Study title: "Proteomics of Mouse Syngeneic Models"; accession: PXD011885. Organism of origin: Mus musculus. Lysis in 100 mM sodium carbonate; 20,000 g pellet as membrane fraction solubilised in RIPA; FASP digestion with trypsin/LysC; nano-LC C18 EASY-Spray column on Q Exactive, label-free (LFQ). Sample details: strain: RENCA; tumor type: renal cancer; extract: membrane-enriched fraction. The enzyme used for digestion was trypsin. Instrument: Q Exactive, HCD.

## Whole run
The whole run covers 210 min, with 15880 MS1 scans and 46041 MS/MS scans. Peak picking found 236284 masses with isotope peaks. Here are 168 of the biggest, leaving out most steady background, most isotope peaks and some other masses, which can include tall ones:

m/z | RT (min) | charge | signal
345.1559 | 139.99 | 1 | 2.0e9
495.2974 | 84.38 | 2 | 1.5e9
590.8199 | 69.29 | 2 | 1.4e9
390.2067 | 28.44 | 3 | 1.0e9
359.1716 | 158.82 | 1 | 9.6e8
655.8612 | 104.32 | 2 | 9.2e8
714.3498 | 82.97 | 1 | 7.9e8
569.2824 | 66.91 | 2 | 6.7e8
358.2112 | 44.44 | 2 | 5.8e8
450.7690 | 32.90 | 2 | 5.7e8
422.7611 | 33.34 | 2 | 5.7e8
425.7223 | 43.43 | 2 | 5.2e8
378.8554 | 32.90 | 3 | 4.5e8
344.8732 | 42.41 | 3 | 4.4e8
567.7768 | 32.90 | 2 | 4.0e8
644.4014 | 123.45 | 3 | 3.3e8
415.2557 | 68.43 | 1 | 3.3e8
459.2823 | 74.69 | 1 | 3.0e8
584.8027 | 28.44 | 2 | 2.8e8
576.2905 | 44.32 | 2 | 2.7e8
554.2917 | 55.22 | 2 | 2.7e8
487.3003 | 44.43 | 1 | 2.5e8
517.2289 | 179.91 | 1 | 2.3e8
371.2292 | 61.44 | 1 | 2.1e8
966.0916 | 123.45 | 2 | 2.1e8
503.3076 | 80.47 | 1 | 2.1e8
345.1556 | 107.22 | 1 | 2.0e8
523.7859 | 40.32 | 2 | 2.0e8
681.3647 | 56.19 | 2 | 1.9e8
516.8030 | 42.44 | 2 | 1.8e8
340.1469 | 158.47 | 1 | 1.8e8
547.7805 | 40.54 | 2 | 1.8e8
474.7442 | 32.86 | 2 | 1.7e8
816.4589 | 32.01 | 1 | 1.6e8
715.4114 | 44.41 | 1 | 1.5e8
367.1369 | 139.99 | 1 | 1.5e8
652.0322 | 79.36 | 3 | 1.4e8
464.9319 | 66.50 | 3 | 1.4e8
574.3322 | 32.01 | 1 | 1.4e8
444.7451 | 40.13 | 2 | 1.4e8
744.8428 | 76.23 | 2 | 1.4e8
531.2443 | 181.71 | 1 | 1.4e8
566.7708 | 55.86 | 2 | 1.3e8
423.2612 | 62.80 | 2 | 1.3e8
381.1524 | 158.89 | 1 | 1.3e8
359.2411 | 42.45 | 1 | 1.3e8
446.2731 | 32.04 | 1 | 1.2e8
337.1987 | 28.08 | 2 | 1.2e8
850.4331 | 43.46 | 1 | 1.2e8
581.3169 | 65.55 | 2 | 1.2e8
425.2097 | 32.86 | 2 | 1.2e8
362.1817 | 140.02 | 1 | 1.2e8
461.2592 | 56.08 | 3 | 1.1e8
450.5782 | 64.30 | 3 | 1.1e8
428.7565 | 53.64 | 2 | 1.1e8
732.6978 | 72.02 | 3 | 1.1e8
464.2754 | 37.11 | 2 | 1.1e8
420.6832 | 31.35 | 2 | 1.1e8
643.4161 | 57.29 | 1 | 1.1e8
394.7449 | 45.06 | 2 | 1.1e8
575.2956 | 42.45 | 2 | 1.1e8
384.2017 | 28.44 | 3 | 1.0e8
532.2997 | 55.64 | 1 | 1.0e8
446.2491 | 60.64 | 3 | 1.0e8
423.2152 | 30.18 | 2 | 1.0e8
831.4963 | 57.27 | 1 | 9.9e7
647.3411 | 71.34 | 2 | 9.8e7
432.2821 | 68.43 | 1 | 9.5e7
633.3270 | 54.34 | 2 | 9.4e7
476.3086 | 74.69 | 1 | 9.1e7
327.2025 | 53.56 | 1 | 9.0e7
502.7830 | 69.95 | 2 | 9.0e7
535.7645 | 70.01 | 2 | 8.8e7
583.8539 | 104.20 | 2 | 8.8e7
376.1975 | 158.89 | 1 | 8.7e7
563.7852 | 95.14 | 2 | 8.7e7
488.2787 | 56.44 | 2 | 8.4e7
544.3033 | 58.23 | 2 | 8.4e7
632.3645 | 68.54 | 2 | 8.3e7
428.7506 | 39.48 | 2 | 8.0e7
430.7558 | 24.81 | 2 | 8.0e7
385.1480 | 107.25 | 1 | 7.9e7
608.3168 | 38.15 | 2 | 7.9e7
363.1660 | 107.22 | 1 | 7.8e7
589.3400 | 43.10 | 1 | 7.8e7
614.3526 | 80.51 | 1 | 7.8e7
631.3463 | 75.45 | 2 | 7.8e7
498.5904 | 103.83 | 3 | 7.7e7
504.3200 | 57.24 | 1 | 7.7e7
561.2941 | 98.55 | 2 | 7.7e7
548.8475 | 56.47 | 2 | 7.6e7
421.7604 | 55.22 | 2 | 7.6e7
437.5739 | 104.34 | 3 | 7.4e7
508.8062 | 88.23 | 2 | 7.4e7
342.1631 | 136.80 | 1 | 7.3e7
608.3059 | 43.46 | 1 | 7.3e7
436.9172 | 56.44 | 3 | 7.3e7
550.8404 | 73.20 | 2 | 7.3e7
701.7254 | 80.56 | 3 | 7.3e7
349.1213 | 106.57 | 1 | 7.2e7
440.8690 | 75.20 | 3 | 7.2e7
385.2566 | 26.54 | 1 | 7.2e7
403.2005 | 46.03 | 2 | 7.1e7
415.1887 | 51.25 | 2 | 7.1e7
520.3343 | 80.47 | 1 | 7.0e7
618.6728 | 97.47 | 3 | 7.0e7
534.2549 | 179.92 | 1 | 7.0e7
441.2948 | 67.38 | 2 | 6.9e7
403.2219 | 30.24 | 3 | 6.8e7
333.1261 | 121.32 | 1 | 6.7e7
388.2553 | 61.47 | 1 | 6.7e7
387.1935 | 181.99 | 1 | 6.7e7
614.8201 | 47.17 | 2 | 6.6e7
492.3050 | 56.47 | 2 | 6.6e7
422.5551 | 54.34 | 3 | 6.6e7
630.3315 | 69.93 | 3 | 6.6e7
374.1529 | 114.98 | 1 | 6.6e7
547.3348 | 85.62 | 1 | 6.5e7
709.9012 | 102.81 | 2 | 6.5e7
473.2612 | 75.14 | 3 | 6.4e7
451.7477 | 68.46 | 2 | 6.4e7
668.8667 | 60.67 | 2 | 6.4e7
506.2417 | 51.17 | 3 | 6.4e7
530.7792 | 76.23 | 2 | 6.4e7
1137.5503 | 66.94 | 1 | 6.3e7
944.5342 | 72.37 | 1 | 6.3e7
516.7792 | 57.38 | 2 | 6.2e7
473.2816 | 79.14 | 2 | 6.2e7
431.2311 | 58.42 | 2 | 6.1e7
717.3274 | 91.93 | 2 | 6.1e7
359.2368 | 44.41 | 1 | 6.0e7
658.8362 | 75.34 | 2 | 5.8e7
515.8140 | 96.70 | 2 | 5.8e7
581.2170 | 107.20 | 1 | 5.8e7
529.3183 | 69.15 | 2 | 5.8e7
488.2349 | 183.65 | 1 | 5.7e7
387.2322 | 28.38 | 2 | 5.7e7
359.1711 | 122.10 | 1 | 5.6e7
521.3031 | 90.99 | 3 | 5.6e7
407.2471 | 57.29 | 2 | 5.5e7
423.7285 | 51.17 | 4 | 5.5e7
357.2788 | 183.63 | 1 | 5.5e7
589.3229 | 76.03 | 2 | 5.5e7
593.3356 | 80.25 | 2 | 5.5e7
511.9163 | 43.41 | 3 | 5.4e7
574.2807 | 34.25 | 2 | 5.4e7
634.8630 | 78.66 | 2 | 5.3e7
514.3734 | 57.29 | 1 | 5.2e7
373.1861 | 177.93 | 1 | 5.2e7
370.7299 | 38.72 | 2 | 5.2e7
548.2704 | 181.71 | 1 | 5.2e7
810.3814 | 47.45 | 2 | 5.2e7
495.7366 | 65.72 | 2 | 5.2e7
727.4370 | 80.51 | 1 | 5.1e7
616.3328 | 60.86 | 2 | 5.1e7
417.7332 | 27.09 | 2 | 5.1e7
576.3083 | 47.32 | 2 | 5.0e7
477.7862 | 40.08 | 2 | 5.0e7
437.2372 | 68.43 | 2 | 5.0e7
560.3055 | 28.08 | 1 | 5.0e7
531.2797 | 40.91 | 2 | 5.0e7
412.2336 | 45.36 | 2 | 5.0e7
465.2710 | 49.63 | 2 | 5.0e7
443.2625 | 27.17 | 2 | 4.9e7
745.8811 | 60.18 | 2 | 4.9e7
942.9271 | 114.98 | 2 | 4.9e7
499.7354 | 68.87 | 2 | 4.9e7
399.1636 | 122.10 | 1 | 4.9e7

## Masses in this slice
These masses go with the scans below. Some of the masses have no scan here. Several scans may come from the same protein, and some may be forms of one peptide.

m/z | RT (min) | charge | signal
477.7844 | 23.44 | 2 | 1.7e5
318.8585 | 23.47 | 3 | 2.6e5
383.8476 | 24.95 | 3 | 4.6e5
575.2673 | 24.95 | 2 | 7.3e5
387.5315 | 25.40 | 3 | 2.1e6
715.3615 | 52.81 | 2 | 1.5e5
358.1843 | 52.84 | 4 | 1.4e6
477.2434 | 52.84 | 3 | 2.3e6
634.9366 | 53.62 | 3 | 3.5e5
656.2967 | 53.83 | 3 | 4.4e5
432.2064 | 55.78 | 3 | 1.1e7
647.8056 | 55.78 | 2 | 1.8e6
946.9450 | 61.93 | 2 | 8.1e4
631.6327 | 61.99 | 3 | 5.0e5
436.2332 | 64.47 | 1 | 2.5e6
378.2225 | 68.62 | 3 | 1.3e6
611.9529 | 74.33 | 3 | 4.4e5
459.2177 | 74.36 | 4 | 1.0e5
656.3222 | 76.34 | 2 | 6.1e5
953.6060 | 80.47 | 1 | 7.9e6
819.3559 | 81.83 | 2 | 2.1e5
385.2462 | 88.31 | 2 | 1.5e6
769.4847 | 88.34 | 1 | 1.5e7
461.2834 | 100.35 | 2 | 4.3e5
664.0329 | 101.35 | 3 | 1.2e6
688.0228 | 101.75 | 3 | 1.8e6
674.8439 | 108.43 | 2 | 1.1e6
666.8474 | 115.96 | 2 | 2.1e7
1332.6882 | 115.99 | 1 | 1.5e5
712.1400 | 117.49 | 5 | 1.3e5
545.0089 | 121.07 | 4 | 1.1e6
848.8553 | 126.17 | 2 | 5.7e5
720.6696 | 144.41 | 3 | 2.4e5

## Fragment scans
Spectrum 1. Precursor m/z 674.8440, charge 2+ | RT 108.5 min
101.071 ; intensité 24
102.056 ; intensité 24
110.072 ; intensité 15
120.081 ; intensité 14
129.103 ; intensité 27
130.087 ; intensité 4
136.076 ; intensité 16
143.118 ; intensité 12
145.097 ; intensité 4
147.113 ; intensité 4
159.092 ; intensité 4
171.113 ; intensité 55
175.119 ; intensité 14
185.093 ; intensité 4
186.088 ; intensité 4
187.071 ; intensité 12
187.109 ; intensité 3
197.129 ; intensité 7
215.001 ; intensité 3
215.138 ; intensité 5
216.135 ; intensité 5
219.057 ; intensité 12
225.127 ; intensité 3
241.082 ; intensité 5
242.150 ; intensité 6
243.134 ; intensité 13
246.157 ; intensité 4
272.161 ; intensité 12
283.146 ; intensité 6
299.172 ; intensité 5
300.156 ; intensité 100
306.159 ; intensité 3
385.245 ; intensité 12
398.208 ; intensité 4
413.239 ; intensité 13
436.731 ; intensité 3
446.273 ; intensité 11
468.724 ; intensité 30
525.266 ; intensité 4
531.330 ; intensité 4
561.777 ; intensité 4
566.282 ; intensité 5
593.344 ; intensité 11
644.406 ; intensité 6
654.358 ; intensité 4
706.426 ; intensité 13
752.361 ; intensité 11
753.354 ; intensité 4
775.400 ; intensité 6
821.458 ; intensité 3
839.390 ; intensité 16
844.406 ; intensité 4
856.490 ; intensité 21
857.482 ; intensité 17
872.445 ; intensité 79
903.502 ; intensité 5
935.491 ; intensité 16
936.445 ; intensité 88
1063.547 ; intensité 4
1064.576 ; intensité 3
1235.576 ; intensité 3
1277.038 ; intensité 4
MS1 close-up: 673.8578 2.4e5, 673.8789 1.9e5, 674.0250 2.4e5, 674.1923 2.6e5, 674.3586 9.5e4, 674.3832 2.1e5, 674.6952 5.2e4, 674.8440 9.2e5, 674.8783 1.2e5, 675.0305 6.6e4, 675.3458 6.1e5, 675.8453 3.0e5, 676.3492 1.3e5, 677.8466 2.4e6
Matched peaks:
| m/z | ion |
|---|---|
| 102.056 | imm E |
| 143.118 | a2 |
| 159.092 | imm W |
| 171.113 | b2 |
| 175.119 | y1 |
| 185.093 | internal PS |
| 187.071 | internal GE |
| 215.138 | internal EL-CO |
| 243.134 | internal EL |
| 272.161 | a3 |
| 300.156 | b3 |
| 306.159 | y2 |
| 385.245 | a4 |
| 413.239 | b4 |
| 468.724 | y7++ |
| 525.266 | y8++ |
| 566.282 | y4 |
| 752.361 | y5 |
| 839.390 | y6 |
| 872.445 | y7-CH4SO |
| 936.445 | y7 |
Top candidate: LGELPSWIM[Oxidation]MR
Estimated probability: 95%
Runners-up: LGELPSWIMM[Oxidation]R - 5%
Protein: ATP synthase F(0) complex subunit f, mitochondrial (Atp5mf, P56135)

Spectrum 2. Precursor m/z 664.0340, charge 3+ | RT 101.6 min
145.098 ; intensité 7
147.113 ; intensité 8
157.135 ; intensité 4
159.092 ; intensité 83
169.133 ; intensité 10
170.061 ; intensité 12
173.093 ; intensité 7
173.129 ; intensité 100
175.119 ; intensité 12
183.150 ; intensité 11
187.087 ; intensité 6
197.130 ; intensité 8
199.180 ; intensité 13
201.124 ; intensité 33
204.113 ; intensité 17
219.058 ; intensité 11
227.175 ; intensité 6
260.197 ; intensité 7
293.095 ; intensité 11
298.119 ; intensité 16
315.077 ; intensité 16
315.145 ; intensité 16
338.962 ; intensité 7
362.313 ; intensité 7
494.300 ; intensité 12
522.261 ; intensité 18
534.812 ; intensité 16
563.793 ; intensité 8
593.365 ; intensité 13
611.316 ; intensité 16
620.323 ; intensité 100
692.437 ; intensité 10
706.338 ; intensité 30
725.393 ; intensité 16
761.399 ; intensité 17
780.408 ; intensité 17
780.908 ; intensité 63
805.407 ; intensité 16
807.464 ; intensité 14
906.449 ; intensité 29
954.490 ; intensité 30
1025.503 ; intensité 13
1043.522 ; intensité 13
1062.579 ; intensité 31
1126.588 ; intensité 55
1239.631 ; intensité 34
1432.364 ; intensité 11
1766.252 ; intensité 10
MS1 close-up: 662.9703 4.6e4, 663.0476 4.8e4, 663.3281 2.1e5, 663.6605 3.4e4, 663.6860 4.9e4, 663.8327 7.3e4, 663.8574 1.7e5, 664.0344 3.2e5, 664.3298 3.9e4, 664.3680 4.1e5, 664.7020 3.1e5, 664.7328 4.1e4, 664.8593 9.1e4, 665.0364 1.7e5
Matched peaks:
| m/z | ion |
|---|---|
| 159.092 | imm W |
| 169.133 | internal PV-CO |
| 173.129 | internal TV-CO |
| 175.119 | y1 |
| 197.130 | internal PV |
| 199.180 | a2 |
| 201.124 | internal TV |
| 227.175 | b2 |
| 315.145 | internal WQ |
| 522.261 | y9++ |
| 611.316 | y11-H2O++ |
| 620.323 | y11++ |
| 706.338 | y6 |
| 725.393 | y13++ |
| 780.408 | y14-H2O++ |
| 780.908 | y14-NH3++ |
| 805.407 | y7 |
| 906.449 | y8 |
| 1025.503 | y9-H2O |
| 1043.522 | y9 |
| 1239.631 | y11 |
Top candidate: LLWQPIPVHTVSLSEDR
Estimated probability: 99%
Runners-up: none in contention
Protein: Prostatic acid phosphatase (Acp3, Q8CE08)

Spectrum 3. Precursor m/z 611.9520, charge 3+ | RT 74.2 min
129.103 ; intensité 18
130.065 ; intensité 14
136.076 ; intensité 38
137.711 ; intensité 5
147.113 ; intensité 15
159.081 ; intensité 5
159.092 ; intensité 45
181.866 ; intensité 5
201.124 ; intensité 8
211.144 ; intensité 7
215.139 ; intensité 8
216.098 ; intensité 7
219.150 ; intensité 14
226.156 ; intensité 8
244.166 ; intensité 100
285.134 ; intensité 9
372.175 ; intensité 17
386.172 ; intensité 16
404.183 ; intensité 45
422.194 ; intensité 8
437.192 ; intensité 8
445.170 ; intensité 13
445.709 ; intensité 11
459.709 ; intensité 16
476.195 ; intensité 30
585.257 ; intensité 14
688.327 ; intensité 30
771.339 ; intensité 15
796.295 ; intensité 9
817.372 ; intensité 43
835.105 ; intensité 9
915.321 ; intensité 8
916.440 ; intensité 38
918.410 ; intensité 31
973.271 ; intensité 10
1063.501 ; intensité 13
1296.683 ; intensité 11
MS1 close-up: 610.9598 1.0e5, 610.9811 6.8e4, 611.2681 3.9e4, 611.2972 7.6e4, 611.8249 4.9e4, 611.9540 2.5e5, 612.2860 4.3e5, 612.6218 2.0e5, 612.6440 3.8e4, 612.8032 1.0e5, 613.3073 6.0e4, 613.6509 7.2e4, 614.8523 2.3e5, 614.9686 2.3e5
Matched peaks:
| m/z | ion |
|---|---|
| 129.103 | y1-H2O |
| 136.076 | imm Y |
| 147.113 | y1 |
| 159.092 | imm W |
| 216.098 | internal SQ |
| 226.156 | y2-H2O |
| 244.166 | y2 |
| 285.134 | b2 |
| 386.172 | b5++ |
| 404.183 | b3-H2O |
| 422.194 | b3 |
| 445.170 | internal SQND |
| 459.709 | b6++ |
| 585.257 | b4 |
| 688.327 | y6 |
| 771.339 | b5 |
| 817.372 | y7 |
| 916.440 | y8 |
| 918.410 | b6 |
| 1063.501 | y9 |
Top candidate: HFHYWFVESQNDPK
Estimated probability: 99%
Runners-up: none in contention
Protein: Lysosomal protective protein (Ctsa, P16675)

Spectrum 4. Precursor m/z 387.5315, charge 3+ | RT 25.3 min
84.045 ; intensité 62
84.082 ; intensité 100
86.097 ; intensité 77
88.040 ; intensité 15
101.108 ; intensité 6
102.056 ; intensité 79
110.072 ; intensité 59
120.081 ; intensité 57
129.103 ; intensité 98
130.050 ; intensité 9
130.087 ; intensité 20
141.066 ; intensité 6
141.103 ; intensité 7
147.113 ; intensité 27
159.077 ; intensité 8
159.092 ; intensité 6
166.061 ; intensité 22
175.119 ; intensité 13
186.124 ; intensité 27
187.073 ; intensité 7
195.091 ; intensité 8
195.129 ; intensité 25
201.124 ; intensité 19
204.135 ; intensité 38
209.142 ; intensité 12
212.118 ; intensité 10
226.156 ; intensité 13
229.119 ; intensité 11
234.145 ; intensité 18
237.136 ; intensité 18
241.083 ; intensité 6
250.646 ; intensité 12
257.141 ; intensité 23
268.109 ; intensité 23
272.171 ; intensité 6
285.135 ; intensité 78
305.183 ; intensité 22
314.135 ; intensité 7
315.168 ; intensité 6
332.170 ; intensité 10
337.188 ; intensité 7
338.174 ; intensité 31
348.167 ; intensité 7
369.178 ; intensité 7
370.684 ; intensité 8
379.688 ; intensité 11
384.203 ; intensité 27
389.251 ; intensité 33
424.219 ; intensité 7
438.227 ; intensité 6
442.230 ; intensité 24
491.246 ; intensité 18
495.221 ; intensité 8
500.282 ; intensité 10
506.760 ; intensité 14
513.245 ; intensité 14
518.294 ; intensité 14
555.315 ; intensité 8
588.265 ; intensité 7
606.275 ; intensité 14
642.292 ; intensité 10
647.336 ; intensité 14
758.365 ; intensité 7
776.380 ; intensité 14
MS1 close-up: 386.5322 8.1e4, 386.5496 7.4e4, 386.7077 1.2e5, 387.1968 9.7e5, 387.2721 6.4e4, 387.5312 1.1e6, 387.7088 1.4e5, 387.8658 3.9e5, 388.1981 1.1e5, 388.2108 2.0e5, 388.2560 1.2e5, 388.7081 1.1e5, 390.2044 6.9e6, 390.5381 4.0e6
Matched peaks:
| m/z | ion |
|---|---|
| 84.045 | imm E-H2O |
| 84.082 | imm K-NH3 |
| 101.108 | imm K |
| 102.056 | imm E |
| 110.072 | imm H |
| 120.081 | imm F |
| 129.103 | y1-H2O |
| 130.087 | y1-NH3 |
| 147.113 | y1 |
| 186.124 | y2-H2O |
| 195.129 | y4++ |
| 204.135 | y2 |
| 250.646 | y5-H2O++ |
| 257.141 | a2 |
| 285.135 | b2 |
| 315.168 | y6-H2O++ |
| 338.174 | y9+++ |
| 379.688 | y7-H2O++ |
| 384.203 | b3 |
| 389.251 | y4 |
| 438.227 | y8++ |
| 495.221 | internal HVEE |
| 500.282 | y5-H2O |
| 506.760 | y9++ |
| 513.245 | b4 |
| 518.294 | y5 |
| 642.292 | b5 |
| 647.336 | y6 |
| 758.365 | y7-H2O |
| 776.380 | y7 |
Top candidate: FHVEEEGKGK with an M+1 precursor
Estimated probability: 90%
Runners-up: none in contention
Protein: Phosphoglycerate kinase 1 (Pgk1, P09411) (or a close relative)

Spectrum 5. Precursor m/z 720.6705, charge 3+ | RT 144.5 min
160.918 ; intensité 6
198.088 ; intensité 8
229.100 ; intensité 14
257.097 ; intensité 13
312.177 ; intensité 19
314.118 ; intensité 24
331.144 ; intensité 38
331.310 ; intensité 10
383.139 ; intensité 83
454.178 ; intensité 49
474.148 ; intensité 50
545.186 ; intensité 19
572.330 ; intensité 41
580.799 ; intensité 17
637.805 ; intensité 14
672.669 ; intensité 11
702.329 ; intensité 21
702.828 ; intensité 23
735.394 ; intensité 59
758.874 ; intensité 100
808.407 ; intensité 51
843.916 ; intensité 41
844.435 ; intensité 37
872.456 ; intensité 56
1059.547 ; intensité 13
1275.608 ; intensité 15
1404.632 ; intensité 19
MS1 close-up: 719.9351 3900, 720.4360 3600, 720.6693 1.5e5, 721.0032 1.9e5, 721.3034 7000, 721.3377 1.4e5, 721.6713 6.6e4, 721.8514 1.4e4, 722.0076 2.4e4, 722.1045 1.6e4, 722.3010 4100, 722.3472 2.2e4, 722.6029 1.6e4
Matched peaks:
| m/z | ion |
|---|---|
| 229.100 | a2 |
| 257.097 | b2 |
| 312.177 | y2 |
| 314.118 | b3 |
| 331.144 | internal LGC[Carbamidomethyl] |
| 474.148 | b4 |
| 545.186 | b5 |
| 572.330 | y4 |
| 637.805 | y9++ |
| 702.329 | y10++ |
| 702.828 | y10++ iso1 |
| 735.394 | y5 |
| 758.874 | y11++ |
| 808.407 | y12++ |
| 843.916 | y13++ |
| 872.456 | y6 |
Top candidate: C[Pyro-carbamidomethyl]LGC[Carbamidomethyl]AVIEDTWHYFLHR
Estimated probability: 75%
Runners-up: none in contention
Protein: Methylsterol monooxygenase 1 (Msmo1, Q9CRA4), if the peptide is right

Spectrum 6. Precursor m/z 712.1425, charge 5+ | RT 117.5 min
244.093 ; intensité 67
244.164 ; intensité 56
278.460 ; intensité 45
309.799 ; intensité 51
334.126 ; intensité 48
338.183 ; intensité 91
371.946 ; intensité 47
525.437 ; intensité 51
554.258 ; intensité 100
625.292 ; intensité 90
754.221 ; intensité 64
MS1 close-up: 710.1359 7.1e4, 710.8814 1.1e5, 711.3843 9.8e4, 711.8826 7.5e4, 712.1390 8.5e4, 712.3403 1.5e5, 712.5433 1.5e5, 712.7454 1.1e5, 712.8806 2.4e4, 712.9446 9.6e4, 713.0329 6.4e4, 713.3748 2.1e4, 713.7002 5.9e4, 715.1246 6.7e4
Matched peaks:
| m/z | ion |
|---|---|
| 244.093 | b2 |
| 338.183 | y2 |
| 554.258 | y4 |
| 625.292 | y5 |
Top candidate: ENILVSLGAVGEGFHNYHHTFPFDYSASEYR
Estimated probability: 60%
Runners-up: none in contention
Protein: Acyl-CoA desaturase 1 (Scd1, P13516), if the peptide is right

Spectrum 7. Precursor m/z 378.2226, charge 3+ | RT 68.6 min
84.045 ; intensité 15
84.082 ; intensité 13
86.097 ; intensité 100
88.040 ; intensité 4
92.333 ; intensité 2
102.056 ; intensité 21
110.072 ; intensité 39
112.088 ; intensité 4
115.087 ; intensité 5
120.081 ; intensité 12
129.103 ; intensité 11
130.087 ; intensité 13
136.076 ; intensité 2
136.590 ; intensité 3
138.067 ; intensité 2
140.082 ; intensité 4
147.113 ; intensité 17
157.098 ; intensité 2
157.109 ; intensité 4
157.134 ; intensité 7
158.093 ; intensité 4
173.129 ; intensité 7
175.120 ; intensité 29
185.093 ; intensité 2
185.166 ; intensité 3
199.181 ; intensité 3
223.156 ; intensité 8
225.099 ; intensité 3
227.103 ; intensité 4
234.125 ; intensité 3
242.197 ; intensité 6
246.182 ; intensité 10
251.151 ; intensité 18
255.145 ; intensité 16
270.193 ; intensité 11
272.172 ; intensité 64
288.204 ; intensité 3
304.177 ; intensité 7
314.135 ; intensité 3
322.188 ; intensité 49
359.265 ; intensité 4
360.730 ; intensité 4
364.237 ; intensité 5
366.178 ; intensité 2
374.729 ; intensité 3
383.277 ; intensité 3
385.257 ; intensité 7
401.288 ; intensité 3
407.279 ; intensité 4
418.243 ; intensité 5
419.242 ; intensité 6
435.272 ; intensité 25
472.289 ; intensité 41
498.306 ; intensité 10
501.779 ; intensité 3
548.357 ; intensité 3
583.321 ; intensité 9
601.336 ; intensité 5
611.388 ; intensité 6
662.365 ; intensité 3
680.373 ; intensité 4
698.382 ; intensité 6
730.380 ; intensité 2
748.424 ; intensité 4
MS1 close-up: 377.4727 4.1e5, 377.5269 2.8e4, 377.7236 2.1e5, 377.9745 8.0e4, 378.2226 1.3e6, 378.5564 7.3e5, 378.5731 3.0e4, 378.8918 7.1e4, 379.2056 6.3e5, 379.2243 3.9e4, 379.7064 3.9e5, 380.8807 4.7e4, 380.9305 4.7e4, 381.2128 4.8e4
Matched peaks:
| m/z | ion |
|---|---|
| 84.045 | imm E-H2O |
| 86.097 | imm L/I |
| 102.056 | imm E |
| 110.072 | imm H |
| 112.088 | imm R-NH3 |
| 136.590 | y2++ |
| 157.109 | y1-H2O |
| 157.134 | a2 |
| 158.093 | y1-NH3 |
| 175.120 | y1 |
| 223.156 | internal LH-CO |
| 227.103 | internal PE |
| 251.151 | internal LH |
| 255.145 | y2-NH3 |
| 272.172 | y2 |
| 304.177 | b3-H2O |
| 314.135 | internal PES |
| 322.188 | b3 |
| 364.237 | internal LHI |
| 385.257 | y3 |
| 407.279 | a4 |
| 435.272 | b4 |
| 472.289 | y4 |
| 583.321 | y5-H2O |
| 601.336 | y5 |
| 680.373 | y6-H2O |
| 698.382 | y6 |
Top candidate: ALHIPESLPR
Estimated probability: 99%
Runners-up: none in contention
Protein: Lysosomal protective protein (Ctsa, P16675)

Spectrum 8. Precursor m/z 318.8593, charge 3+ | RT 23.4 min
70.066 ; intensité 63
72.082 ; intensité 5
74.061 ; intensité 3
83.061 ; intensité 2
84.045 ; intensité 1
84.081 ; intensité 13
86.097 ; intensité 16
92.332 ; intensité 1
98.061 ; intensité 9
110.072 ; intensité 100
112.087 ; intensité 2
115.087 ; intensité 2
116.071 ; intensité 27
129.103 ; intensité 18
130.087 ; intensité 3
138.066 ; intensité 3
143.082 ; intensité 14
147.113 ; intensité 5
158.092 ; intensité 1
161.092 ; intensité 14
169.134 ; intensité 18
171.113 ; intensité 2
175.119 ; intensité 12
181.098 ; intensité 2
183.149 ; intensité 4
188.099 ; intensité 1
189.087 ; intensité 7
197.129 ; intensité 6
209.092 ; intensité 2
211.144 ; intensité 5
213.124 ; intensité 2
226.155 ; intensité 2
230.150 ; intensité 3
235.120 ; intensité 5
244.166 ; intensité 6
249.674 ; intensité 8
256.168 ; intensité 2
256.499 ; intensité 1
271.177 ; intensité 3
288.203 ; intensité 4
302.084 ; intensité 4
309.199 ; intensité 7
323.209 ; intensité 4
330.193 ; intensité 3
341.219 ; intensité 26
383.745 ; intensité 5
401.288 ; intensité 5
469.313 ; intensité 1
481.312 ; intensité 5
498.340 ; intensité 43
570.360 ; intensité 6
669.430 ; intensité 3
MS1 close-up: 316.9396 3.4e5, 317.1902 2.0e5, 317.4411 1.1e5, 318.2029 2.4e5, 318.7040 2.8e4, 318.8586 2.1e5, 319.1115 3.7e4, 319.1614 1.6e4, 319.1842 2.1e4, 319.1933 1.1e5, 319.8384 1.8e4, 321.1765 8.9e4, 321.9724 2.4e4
Matched peaks:
| m/z | ion |
|---|---|
| 70.066 | imm P |
| 72.082 | imm V |
| 74.061 | y1++ |
| 84.081 | imm K-NH3 |
| 129.103 | y1-H2O |
| 130.087 | y1-NH3 |
| 147.113 | y1 |
| 161.092 | a2 |
| 171.113 | y3++ |
| 189.087 | b2 |
| 226.155 | y2-H2O |
| 244.166 | y2 |
| 256.168 | y7+++ |
| 323.209 | y3-H2O |
| 341.219 | y3 |
| 383.745 | y7++ |
| 469.313 | y4 |
| 570.360 | y5 |
| 669.430 | y6 |
Top candidate: STPVTKPPK
Estimated probability: 99%
Runners-up: none in contention
Protein: LOC72520 protein (LOC72520, Q811J2)

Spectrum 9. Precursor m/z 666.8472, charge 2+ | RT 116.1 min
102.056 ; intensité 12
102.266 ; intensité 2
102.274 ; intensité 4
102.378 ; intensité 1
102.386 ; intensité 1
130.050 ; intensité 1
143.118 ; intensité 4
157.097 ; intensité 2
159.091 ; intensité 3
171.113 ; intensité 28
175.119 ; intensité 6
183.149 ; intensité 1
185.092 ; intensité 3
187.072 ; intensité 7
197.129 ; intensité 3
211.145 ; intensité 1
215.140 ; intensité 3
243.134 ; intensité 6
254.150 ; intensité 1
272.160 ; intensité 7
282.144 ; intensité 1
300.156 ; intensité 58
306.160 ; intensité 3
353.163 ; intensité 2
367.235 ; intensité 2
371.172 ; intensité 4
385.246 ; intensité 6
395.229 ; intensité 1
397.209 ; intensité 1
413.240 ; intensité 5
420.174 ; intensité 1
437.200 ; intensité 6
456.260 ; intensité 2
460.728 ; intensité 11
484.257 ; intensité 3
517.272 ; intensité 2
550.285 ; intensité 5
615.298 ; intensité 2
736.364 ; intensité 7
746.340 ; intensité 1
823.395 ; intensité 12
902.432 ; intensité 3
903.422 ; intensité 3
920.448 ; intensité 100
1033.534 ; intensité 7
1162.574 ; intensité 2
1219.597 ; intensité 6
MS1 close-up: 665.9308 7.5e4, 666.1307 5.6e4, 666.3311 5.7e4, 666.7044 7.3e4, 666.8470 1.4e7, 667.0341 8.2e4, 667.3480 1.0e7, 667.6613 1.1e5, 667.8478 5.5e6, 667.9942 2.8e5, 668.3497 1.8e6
Against scan 1, the neutral mass is about 15.99 Da lighter. Recurring here: scan 1's b2, b3, b4, y1 and y2. Shifted by that mass, divided by the ion's charge: scan 1's y4 to 550.285, y5 to 736.364, y6 to 823.395, y7 to 920.448, y7++ to 460.728.
Matched peaks:
| m/z | ion |
|---|---|
| 102.056 | imm E |
| 143.118 | a2 |
| 157.097 | internal PS-CO |
| 159.091 | imm W |
| 171.113 | b2 |
| 175.119 | y1 |
| 183.149 | internal LP-CO |
| 185.092 | internal PS |
| 187.072 | internal GE |
| 211.145 | internal LP |
| 215.140 | internal EL-CO |
| 243.134 | internal EL |
| 272.160 | a3 |
| 282.144 | b3-H2O |
| 300.156 | b3 |
| 306.160 | y2 |
| 353.163 | internal PSW-H2O |
| 371.172 | internal PSW |
| 385.246 | a4 |
| 395.229 | b4-H2O |
| 397.209 | internal GELP |
| 413.240 | b4 |
| 420.174 | y3-NH3 |
| 437.200 | y3 |
| 460.728 | y7++ |
| 484.257 | internal LPSW |
| 517.272 | y8++ |
| 550.285 | y4 |
| 615.298 | internal PSWIM |
| 736.364 | y5 |
| 746.340 | internal PSWIMM |
| 823.395 | y6 |
| 902.432 | y7-H2O |
| 903.422 | y7-NH3 |
| 920.448 | y7 |
| 1033.534 | y8 |
| 1162.574 | y9 |
| 1219.597 | y10 |
Top candidate: LGELPSWIMMR
Estimated probability: 99%
Runners-up: none in contention
Protein: ATP synthase F(0) complex subunit f, mitochondrial (Atp5mf, P56135)

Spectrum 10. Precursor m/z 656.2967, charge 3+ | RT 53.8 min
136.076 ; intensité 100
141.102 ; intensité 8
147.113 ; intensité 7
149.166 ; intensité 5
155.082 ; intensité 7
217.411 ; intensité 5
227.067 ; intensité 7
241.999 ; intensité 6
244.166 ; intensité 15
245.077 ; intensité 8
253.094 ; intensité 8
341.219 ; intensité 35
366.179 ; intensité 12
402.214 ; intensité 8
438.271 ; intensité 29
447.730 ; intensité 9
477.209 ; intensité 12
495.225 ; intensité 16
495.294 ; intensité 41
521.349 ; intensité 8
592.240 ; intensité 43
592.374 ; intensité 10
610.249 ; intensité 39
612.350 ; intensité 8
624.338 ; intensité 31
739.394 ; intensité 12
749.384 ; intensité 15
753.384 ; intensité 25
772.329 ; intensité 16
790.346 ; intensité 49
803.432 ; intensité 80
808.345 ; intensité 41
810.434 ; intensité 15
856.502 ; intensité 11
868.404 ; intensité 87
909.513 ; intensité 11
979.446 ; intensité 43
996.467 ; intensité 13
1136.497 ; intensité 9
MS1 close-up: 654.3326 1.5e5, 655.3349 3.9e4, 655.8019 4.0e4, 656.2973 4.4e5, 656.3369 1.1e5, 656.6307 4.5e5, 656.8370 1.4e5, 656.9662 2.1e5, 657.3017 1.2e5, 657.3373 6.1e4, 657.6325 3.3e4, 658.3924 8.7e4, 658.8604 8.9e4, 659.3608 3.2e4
Matched peaks:
| m/z | ion |
|---|---|
| 136.076 | imm Y |
| 147.113 | y1 |
| 155.082 | internal GP |
| 227.067 | b2-H2O |
| 244.166 | y2 |
| 245.077 | b2 |
| 253.094 | internal HD |
| 341.219 | y3 |
| 366.179 | internal DIH |
| 438.271 | y4 |
| 477.209 | b4-H2O |
| 495.225 | b4 |
| 495.294 | y5 |
| 592.240 | b5-H2O |
| 610.249 | b5 |
| 624.338 | y6 |
| 753.384 | y7 |
| 790.346 | b7-H2O |
| 808.345 | b7 |
| 868.404 | y8 |
| 979.446 | y9-NH3 |
| 996.467 | y9 |
Top candidate: EDIHDPTYQDEEGPPPK
Estimated probability: 99%
Runners-up: none in contention
Protein: Acyl-CoA desaturase 1 (Scd1, P13516)

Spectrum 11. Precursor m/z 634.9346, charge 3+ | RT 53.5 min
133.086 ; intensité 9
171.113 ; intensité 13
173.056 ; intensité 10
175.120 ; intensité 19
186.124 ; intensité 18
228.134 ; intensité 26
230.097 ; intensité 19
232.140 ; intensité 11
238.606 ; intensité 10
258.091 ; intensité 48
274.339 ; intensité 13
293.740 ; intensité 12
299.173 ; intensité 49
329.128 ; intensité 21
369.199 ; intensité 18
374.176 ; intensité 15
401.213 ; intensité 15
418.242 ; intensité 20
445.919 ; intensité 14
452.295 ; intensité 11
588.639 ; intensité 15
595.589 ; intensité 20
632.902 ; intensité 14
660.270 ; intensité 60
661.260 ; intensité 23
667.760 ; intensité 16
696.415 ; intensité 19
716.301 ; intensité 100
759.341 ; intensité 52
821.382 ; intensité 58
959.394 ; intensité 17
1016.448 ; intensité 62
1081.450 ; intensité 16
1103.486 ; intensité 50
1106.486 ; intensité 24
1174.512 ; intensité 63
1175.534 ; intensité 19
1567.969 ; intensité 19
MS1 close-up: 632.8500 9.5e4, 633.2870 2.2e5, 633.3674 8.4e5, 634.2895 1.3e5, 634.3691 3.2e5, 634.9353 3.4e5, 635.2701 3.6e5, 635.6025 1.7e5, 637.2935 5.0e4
Matched peaks:
| m/z | ion |
|---|---|
| 171.113 | b2 |
| 173.056 | internal GD |
| 175.120 | y1 |
| 230.097 | internal PC[Carbamidomethyl]-CO |
| 232.140 | y2 |
| 258.091 | internal PC[Carbamidomethyl] |
| 329.128 | internal PC[Carbamidomethyl]A |
| 369.199 | y3 |
| 660.270 | y5 |
| 716.301 | y13++ |
| 759.341 | y6 |
| 1016.448 | y9 |
| 1103.486 | y10 |
| 1174.512 | y11 |
Top candidate: LGDGEPC[Carbamidomethyl]ASGEAVC[Carbamidomethyl]MHGR
Estimated probability: 99%
Runners-up: none in contention
Protein: Disintegrin and metalloproteinase domain-containing protein 15 (Adam15, O88839)

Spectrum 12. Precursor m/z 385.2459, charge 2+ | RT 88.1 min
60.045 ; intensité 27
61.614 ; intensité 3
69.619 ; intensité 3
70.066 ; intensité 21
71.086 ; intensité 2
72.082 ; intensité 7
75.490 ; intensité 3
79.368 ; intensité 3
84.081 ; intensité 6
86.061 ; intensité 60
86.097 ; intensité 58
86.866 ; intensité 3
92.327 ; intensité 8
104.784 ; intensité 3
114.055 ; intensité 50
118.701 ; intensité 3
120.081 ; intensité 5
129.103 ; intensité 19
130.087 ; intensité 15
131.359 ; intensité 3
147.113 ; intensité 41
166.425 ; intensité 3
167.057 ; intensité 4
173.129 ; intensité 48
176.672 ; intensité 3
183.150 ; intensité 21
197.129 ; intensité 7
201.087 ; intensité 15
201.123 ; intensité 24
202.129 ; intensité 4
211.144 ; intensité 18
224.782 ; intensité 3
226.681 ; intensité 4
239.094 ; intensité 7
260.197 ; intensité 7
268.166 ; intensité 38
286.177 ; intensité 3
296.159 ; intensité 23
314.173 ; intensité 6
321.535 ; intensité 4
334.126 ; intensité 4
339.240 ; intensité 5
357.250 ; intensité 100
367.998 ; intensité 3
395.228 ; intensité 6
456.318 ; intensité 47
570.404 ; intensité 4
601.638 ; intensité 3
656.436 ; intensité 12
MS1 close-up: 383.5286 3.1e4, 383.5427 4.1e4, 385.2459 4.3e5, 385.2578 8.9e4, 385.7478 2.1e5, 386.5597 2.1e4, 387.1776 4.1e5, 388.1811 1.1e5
Matched peaks:
| m/z | ion |
|---|---|
| 60.045 | imm S |
| 70.066 | imm P |
| 72.082 | imm V |
| 84.081 | imm K-NH3 |
| 86.061 | a1 |
| 86.097 | imm L/I |
| 114.055 | b1 |
| 129.103 | y1-H2O |
| 130.087 | y1-NH3 |
| 147.113 | y1 |
| 173.129 | internal SL-CO |
| 183.150 | internal PL-CO |
| 197.129 | internal VP |
| 201.087 | b2 |
| 201.123 | internal SL |
| 202.129 | internal SL iso1 |
| 211.144 | internal PL |
| 260.197 | y2 |
| 286.177 | a3 |
| 296.159 | b3-H2O |
| 314.173 | b3 |
| 339.240 | y3-H2O |
| 357.250 | y3 |
| 395.228 | b4-H2O |
| 456.318 | y4 |
| 656.436 | y6 |
Top candidate: [Acetyl]-ASLVPLK
Estimated probability: 99%
Runners-up: none in contention
Protein: ATP synthase F(0) complex subunit f, mitochondrial (Atp5mf, P56135)

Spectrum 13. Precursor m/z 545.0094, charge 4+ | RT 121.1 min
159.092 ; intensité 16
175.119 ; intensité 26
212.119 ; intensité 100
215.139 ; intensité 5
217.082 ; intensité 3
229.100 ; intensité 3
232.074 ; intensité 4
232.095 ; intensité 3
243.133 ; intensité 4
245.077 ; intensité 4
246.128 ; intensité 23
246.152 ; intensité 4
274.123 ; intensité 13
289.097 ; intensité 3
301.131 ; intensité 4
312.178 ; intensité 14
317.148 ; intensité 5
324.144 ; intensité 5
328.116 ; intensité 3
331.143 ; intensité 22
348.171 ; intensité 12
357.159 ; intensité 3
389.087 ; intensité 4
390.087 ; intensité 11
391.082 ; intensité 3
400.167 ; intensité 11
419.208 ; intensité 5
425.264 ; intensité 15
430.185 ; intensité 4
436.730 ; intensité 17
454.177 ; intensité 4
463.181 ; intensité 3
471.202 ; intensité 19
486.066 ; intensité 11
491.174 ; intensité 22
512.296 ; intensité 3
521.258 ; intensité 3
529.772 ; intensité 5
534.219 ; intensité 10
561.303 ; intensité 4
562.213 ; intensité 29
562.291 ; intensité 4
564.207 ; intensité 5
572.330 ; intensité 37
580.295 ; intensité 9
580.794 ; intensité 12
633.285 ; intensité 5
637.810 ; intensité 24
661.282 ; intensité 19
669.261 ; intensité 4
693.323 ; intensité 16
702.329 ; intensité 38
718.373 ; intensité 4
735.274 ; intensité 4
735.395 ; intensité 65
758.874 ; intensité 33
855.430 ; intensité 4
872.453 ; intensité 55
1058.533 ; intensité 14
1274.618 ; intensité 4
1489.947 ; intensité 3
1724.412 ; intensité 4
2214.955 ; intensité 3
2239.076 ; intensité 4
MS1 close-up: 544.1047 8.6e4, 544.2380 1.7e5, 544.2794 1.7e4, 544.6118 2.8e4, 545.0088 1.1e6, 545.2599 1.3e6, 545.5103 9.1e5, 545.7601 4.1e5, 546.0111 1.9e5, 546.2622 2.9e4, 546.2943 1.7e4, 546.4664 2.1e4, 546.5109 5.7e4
Matched peaks:
| m/z | ion |
|---|---|
| 159.092 | imm W |
| 175.119 | y1 |
| 215.139 | internal IE-CO |
| 217.082 | internal DT |
| 232.074 | internal C[Carbamidomethyl]A |
| 243.133 | internal IE |
| 245.077 | internal ED |
| 246.128 | a2 |
| 274.123 | b2 |
| 289.097 | internal GC[Carbamidomethyl]A |
| 301.131 | internal HY |
| 312.178 | y2 |
| 324.144 | internal WH |
| 331.143 | b3 |
| 425.264 | y3 |
| 436.730 | y6++ |
| 463.181 | a4 |
| 491.174 | b4 |
| 521.258 | y7-NH3++ |
| 529.772 | y7++ |
| 534.219 | a5 |
| 562.213 | b5 |
| 572.330 | y4 |
| 580.295 | y8++ |
| 580.794 | y8++ iso1 |
| 633.285 | a6 |
| 637.810 | y9++ |
| 661.282 | b6 |
| 693.323 | y10-H2O++ |
| 702.329 | y10++ |
| 718.373 | y5-NH3 |
| 735.395 | y5 |
| 758.874 | y11++ |
| 855.430 | y6-NH3 |
| 872.453 | y6 |
| 1058.533 | y7 |
| 1274.618 | y9 |
Top candidate: C[Carbamidomethyl]LGC[Carbamidomethyl]AVIEDTWHYFLHR
Estimated probability: 99%
Runners-up: none in contention
Protein: Methylsterol monooxygenase 1 (Msmo1, Q9CRA4)

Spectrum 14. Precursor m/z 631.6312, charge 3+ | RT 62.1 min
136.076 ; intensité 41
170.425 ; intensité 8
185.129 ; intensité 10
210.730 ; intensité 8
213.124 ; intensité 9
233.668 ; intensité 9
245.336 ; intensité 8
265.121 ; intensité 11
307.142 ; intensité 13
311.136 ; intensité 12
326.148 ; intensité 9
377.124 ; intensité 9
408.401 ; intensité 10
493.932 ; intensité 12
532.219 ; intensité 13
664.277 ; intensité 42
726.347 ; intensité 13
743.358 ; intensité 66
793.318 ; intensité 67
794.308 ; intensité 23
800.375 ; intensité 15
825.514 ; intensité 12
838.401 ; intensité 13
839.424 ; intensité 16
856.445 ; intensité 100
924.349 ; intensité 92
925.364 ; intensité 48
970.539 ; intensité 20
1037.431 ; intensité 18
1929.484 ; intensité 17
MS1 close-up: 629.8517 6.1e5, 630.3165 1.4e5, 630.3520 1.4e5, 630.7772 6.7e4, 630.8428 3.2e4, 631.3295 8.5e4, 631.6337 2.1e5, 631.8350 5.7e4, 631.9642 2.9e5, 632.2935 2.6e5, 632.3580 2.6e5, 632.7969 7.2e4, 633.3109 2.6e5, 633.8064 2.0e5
Matched peaks:
| m/z | ion |
|---|---|
| 307.142 | y2 |
| 532.219 | y4-NH3 |
| 664.277 | y5 |
| 743.358 | b6 |
| 793.318 | y6 |
| 839.424 | b7-NH3 |
| 856.445 | b7 |
| 924.349 | y7 |
| 1037.431 | y8 |
Top candidate: KLEEDQIIMEDQNC[Carbamidomethyl]K
Estimated probability: 90%
Runners-up: none in contention
Protein: Myosin-9 (Myh9, Q8VDD5)

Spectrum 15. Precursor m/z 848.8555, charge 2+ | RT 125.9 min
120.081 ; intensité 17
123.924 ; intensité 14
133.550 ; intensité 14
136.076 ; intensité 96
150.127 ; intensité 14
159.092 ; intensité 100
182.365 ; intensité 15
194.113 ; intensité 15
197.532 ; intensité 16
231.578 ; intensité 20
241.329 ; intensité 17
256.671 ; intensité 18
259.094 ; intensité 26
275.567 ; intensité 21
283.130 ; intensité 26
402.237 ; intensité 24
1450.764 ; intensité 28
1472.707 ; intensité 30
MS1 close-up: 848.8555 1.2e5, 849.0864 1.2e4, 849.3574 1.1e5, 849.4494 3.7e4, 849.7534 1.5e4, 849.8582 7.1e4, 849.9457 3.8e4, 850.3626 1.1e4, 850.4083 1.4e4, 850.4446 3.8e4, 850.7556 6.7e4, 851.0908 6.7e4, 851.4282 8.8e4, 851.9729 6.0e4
Matched peaks:
| m/z | ion |
|---|---|
| 120.081 | imm F |
| 136.076 | imm Y |
| 159.092 | imm W |
| 259.094 | b2 |
| 283.130 | y2 |
Top candidate: EEMSNANFGFTWYT
Estimated probability: 60%
Runners-up: none in contention
Protein: NADH dehydrogenase [ubiquinone] 1 alpha subcomplex subunit 13 (Ndufa13, Q9ERS2), if the peptide is right

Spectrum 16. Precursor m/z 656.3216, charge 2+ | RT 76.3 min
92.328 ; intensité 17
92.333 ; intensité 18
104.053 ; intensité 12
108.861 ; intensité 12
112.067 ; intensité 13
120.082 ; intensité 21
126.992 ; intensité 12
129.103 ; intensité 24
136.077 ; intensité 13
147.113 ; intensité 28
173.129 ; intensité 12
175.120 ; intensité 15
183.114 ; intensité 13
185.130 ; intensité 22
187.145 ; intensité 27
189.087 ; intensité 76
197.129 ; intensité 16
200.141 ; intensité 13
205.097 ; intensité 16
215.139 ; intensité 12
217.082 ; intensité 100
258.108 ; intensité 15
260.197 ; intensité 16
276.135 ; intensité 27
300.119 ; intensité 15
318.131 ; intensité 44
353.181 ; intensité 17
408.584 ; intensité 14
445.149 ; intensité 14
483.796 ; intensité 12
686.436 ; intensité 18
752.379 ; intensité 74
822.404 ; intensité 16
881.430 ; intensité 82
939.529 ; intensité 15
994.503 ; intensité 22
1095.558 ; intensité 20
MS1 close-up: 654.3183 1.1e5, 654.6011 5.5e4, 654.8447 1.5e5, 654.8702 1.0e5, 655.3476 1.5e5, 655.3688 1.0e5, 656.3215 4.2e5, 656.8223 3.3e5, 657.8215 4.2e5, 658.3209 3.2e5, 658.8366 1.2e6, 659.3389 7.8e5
Matched peaks:
| m/z | ion |
|---|---|
| 120.082 | imm F |
| 129.103 | y1-H2O |
| 147.113 | y1 |
| 187.145 | internal TL-CO |
| 189.087 | a2 |
| 197.129 | internal TL-H2O |
| 215.139 | internal TL |
| 217.082 | b2 |
| 260.197 | y2 |
| 300.119 | b3-H2O |
| 318.131 | b3 |
| 752.379 | y6 |
| 881.430 | y7 |
| 994.503 | y8 |
| 1095.558 | y9 |
Top candidate: SETLESEEFLK
Estimated probability: 99%
Runners-up: none in contention
Protein: Prostatic acid phosphatase (Acp3, Q8CE08)

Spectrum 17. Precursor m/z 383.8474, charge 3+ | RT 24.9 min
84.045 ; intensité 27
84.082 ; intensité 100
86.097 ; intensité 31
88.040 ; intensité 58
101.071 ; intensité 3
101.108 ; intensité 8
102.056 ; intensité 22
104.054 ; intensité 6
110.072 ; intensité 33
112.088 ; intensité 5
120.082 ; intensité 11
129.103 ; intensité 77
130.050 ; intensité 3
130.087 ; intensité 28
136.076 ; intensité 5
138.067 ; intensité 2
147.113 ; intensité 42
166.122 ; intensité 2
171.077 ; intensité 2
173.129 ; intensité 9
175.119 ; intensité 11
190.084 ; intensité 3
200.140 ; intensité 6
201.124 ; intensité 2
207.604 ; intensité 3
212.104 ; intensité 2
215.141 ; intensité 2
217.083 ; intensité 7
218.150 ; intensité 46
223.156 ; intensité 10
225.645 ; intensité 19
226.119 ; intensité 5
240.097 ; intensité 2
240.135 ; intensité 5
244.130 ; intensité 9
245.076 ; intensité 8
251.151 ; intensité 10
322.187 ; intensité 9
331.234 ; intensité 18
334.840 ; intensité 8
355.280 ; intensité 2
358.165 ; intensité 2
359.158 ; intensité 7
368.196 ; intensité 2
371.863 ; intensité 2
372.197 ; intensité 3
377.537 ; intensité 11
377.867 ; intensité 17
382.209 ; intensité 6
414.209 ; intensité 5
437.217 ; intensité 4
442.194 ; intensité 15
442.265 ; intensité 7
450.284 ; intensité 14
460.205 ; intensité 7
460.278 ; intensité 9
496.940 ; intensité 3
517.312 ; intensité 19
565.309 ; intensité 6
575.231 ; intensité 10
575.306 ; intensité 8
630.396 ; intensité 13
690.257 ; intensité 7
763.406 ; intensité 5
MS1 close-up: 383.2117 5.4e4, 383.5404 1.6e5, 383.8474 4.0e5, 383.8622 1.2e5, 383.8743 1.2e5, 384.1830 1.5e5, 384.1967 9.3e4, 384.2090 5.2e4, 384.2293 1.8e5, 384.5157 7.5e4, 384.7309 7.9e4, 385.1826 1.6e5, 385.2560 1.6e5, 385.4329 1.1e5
Matched peaks:
| m/z | ion |
|---|---|
| 84.045 | imm E-H2O |
| 84.082 | imm K-NH3 |
| 86.097 | imm L/I |
| 88.040 | imm D |
| 101.108 | a1 |
| 102.056 | imm E |
| 129.103 | y1-H2O |
| 130.087 | y1-NH3 |
| 147.113 | y1 |
| 166.122 | y3++ |
| 171.077 | b3-H2O++ |
| 200.140 | y2-H2O |
| 201.124 | y2-NH3 |
| 218.150 | y2 |
| 226.119 | b2-H2O |
| 244.130 | b2 |
| 331.234 | y3 |
| 359.158 | b3 |
| 442.194 | b4-H2O |
| 442.265 | y4-H2O |
| 460.205 | b4 |
| 460.278 | y4 |
| 575.231 | b5 |
| 575.306 | y5 |
| 690.257 | b6 |
Top candidate: KDDTDDEIAK
Estimated probability: 99%
Runners-up: none in contention
Protein: Calnexin (Canx, P35564)

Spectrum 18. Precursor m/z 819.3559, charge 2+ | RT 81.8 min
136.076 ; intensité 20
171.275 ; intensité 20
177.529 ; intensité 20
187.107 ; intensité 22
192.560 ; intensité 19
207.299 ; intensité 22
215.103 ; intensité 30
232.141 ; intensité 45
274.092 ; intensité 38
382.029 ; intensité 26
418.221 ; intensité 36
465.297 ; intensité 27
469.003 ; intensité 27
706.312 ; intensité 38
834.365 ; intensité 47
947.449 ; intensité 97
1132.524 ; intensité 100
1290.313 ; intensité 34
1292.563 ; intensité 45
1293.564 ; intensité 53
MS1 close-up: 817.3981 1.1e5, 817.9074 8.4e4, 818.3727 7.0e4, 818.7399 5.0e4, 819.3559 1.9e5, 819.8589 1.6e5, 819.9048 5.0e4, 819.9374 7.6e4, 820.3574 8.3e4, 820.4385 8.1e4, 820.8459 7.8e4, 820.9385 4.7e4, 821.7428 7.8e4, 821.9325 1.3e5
Matched peaks:
| m/z | ion |
|---|---|
| 187.107 | a2 |
| 215.103 | b2 |
| 232.141 | y2 |
| 418.221 | y3 |
| 706.312 | y5 |
| 834.365 | y6 |
| 947.449 | y7 |
| 1132.524 | y9 |
| 1292.563 | y10 |
| 1293.564 | y10 iso1 |
Top candidate: DVMC[Carbamidomethyl]GQLQC[Carbamidomethyl]QWGR
Estimated probability: 99%
Runners-up: none in contention
Protein: Disintegrin and metalloproteinase domain-containing protein 15 (Adam15, O88839)

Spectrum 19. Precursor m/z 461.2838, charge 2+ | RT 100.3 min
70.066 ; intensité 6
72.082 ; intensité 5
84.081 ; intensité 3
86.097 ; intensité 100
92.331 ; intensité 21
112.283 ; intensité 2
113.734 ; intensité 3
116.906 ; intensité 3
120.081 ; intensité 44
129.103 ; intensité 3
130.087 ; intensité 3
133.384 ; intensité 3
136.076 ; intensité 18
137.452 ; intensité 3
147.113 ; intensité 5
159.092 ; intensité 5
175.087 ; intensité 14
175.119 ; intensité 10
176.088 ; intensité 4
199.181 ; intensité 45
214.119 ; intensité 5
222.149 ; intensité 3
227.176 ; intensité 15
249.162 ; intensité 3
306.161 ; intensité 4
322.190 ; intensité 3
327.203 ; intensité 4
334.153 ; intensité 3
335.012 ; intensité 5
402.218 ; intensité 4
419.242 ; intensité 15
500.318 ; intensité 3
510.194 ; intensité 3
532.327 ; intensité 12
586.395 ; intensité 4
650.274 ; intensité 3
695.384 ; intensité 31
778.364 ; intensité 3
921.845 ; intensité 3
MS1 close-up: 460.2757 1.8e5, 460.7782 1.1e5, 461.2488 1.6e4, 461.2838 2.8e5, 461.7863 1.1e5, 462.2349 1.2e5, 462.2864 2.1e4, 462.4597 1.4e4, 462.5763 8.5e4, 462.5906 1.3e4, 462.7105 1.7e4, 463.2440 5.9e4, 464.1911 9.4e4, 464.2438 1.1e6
Matched peaks:
| m/z | ion |
|---|---|
| 70.066 | imm P |
| 86.097 | imm L/I |
| 120.081 | imm F |
| 136.076 | imm Y |
| 175.119 | y1 |
| 199.181 | a2 |
| 227.176 | b2 |
| 322.190 | y2 |
| 402.218 | y3-NH3 |
| 419.242 | y3 |
| 532.327 | y4 |
| 695.384 | y5 |
Top candidate: LLYLPFR
Estimated probability: 99%
Runners-up: none in contention
Protein: Prostatic acid phosphatase (Acp3, Q8CE08)

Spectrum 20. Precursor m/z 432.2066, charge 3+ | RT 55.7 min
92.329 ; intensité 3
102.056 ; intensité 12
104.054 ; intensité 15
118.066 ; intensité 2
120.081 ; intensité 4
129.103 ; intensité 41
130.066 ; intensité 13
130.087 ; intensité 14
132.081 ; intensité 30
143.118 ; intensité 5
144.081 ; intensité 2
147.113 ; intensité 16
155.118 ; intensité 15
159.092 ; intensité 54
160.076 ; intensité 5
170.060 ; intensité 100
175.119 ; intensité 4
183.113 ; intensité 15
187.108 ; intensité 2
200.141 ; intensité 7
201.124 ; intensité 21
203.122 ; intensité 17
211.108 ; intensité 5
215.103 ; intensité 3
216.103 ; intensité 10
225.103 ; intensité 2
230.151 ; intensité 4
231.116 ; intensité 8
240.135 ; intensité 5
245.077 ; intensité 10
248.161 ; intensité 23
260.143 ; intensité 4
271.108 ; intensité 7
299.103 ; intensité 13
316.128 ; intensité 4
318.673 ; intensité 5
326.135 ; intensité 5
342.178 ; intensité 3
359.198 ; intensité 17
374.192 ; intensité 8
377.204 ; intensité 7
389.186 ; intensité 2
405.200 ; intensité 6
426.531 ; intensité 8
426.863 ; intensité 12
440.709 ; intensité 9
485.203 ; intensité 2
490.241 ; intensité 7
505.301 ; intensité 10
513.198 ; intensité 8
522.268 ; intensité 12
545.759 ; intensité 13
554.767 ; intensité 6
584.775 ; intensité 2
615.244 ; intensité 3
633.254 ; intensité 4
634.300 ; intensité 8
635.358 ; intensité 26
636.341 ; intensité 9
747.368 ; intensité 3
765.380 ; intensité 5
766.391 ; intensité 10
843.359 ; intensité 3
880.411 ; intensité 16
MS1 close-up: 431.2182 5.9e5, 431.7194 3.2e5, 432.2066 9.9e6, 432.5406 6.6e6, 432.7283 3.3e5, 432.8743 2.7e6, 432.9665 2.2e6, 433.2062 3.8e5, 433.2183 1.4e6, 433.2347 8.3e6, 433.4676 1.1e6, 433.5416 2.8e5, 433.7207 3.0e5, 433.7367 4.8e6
Matched peaks:
| m/z | ion |
|---|---|
| 102.056 | imm E |
| 104.054 | imm M |
| 129.103 | y1-H2O |
| 130.087 | y1-NH3 |
| 147.113 | y1 |
| 159.092 | imm W |
| 230.151 | y2-H2O |
| 248.161 | y2 |
| 316.128 | b2 |
| 318.673 | y5++ |
| 359.198 | y3-H2O |
| 374.192 | y6-H2O++ |
| 377.204 | y3 |
| 389.186 | internal EMK |
| 426.531 | precursor-NH3+++ |
| 426.863 | precursor-NH3+++ iso1 |
| 440.709 | y7++ |
| 490.241 | y8++ |
| 505.301 | y4 |
| 545.759 | y9-H2O++ |
| 554.767 | y9++ |
| 636.341 | y5 |
| 747.368 | y6-H2O |
| 765.380 | y6 |
| 880.411 | y7 |
Top candidate: WEVDEMKETK
Estimated probability: 99%
Runners-up: none in contention
Protein: Calnexin (Canx, P35564)

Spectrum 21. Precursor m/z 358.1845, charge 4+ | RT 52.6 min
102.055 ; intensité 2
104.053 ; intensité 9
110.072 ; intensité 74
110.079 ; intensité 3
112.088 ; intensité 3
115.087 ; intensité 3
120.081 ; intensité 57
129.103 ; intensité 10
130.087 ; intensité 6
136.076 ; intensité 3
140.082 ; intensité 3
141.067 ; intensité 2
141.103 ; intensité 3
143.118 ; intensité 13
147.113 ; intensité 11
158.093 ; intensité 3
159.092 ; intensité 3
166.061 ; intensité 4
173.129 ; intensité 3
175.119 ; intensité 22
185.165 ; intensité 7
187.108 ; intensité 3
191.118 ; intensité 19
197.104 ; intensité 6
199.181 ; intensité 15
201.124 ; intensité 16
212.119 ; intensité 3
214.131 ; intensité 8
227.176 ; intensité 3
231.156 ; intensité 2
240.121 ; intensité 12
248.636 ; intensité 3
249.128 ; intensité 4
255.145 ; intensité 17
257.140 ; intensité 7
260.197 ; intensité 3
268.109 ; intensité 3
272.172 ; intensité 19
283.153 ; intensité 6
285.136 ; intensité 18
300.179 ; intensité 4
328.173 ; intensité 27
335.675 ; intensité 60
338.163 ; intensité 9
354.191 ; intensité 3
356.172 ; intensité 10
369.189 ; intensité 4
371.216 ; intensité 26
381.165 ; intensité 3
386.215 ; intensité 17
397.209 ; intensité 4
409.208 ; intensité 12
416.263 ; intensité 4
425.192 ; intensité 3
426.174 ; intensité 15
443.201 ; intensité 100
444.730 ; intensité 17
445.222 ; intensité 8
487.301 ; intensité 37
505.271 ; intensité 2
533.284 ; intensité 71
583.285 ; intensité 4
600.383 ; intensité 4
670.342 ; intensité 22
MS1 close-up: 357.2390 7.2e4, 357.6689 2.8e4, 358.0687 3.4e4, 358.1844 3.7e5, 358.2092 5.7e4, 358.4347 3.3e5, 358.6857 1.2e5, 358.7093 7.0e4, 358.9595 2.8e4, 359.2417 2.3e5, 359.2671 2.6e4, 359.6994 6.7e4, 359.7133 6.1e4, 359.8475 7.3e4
Matched peaks:
| m/z | ion |
|---|---|
| 110.072 | imm H |
| 112.088 | imm R-NH3 |
| 120.081 | imm F |
| 158.093 | y1-NH3 |
| 175.119 | y1 |
| 197.104 | b2-NH3 |
| 214.131 | b2 |
| 255.145 | y2-NH3 |
| 257.140 | internal FH-CO |
| 272.172 | y2 |
| 285.136 | internal FH |
| 300.179 | a3 |
| 328.173 | b3 |
| 335.675 | y5++ |
| 356.172 | internal AFH |
| 369.189 | y3-NH3 |
| 386.215 | y3 |
| 409.208 | y6++ |
| 425.192 | b4-H2O |
| 426.174 | b4-NH3 |
| 443.201 | b4 |
| 444.730 | y7++ |
| 533.284 | y4 |
| 670.342 | y5 |
Top candidate: RGNDVAFHFNPR
Estimated probability: 99%
Runners-up: none in contention
Protein: Galectin-3 (Lgals3, P16110)

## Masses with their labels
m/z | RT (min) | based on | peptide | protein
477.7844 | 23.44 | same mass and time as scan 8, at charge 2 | STPVTKPPK | LOC72520 protein (Q811J2)
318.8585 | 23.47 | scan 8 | STPVTKPPK | LOC72520 protein (Q811J2)
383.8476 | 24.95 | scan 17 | KDDTDDEIAK | Canx
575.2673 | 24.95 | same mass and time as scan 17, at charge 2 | KDDTDDEIAK | Canx
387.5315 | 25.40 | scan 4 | FHVEEEGKGK with an M+1 precursor | Pgk1 (or a close relative)
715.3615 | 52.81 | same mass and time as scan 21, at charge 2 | RGNDVAFHFNPR | Lgals3
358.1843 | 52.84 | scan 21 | RGNDVAFHFNPR | Lgals3
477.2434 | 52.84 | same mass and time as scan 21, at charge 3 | RGNDVAFHFNPR | Lgals3
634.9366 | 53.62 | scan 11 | LGDGEPC[Carbamidomethyl]ASGEAVC[Carbamidomethyl]MHGR | Adam15
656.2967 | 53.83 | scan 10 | EDIHDPTYQDEEGPPPK | Scd1
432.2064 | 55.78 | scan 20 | WEVDEMKETK | Canx
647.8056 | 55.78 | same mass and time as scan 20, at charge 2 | WEVDEMKETK | Canx
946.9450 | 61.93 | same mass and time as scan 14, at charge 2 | KLEEDQIIMEDQNC[Carbamidomethyl]K | Myh9
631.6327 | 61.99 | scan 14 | KLEEDQIIMEDQNC[Carbamidomethyl]K | Myh9
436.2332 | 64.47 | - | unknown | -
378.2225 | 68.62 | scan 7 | ALHIPESLPR | Ctsa
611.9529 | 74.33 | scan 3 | HFHYWFVESQNDPK | Ctsa
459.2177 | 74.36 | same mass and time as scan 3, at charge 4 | HFHYWFVESQNDPK | Ctsa
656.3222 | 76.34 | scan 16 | SETLESEEFLK | Acp3
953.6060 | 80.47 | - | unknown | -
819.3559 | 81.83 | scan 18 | DVMC[Carbamidomethyl]GQLQC[Carbamidomethyl]QWGR | Adam15
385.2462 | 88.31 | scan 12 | [Acetyl]-ASLVPLK | Atp5mf
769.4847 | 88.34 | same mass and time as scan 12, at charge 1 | [Acetyl]-ASLVPLK | Atp5mf
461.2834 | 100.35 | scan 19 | LLYLPFR | Acp3
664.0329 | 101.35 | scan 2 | LLWQPIPVHTVSLSEDR | Acp3
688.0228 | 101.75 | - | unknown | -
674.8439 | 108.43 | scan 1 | LGELPSWIM[Oxidation]MR (site uncertain) | Atp5mf
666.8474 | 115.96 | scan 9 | LGELPSWIMMR | Atp5mf
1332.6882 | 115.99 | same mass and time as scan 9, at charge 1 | LGELPSWIMMR | Atp5mf
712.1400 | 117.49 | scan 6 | ENILVSLGAVGEGFHNYHHTFPFDYSASEYR (uncertain) | Scd1, if the peptide is right
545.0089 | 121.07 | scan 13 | C[Carbamidomethyl]LGC[Carbamidomethyl]AVIEDTWHYFLHR | Msmo1
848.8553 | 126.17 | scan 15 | EEMSNANFGFTWYT (uncertain) | Ndufa13, if the peptide is right
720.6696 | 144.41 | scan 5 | C[Pyro-carbamidomethyl]LGC[Carbamidomethyl]AVIEDTWHYFLHR (uncertain) | Msmo1, if the peptide is right

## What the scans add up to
- Scans 1, 9 and 12: 2 peptides of ATP synthase F(0) complex subunit f, mitochondrial (Atp5mf, P56135). These scans cover residues 2-8 and 17-27 of its 88 residues.
- Scans 2, 16 and 19: 3 peptides of Prostatic acid phosphatase (Acp3, Q8CE08). These scans cover residues 135-158 and 168-178 of its 381 residues.
- Scans 3 and 7: 2 peptides of Lysosomal protective protein (Ctsa, P16675). These scans cover residues 56-69 and 343-352 of its 474 residues.
- Scans 11 and 18: 2 peptides of Disintegrin and metalloproteinase domain-containing protein 15 (Adam15, O88839). These scans cover residues 507-524 and 576-588 of its 864 residues.
- Scans 17 and 20: 2 peptides of Calnexin (Canx, P35564). These scans cover residues 91-100 and 105-114 of its 591 residues.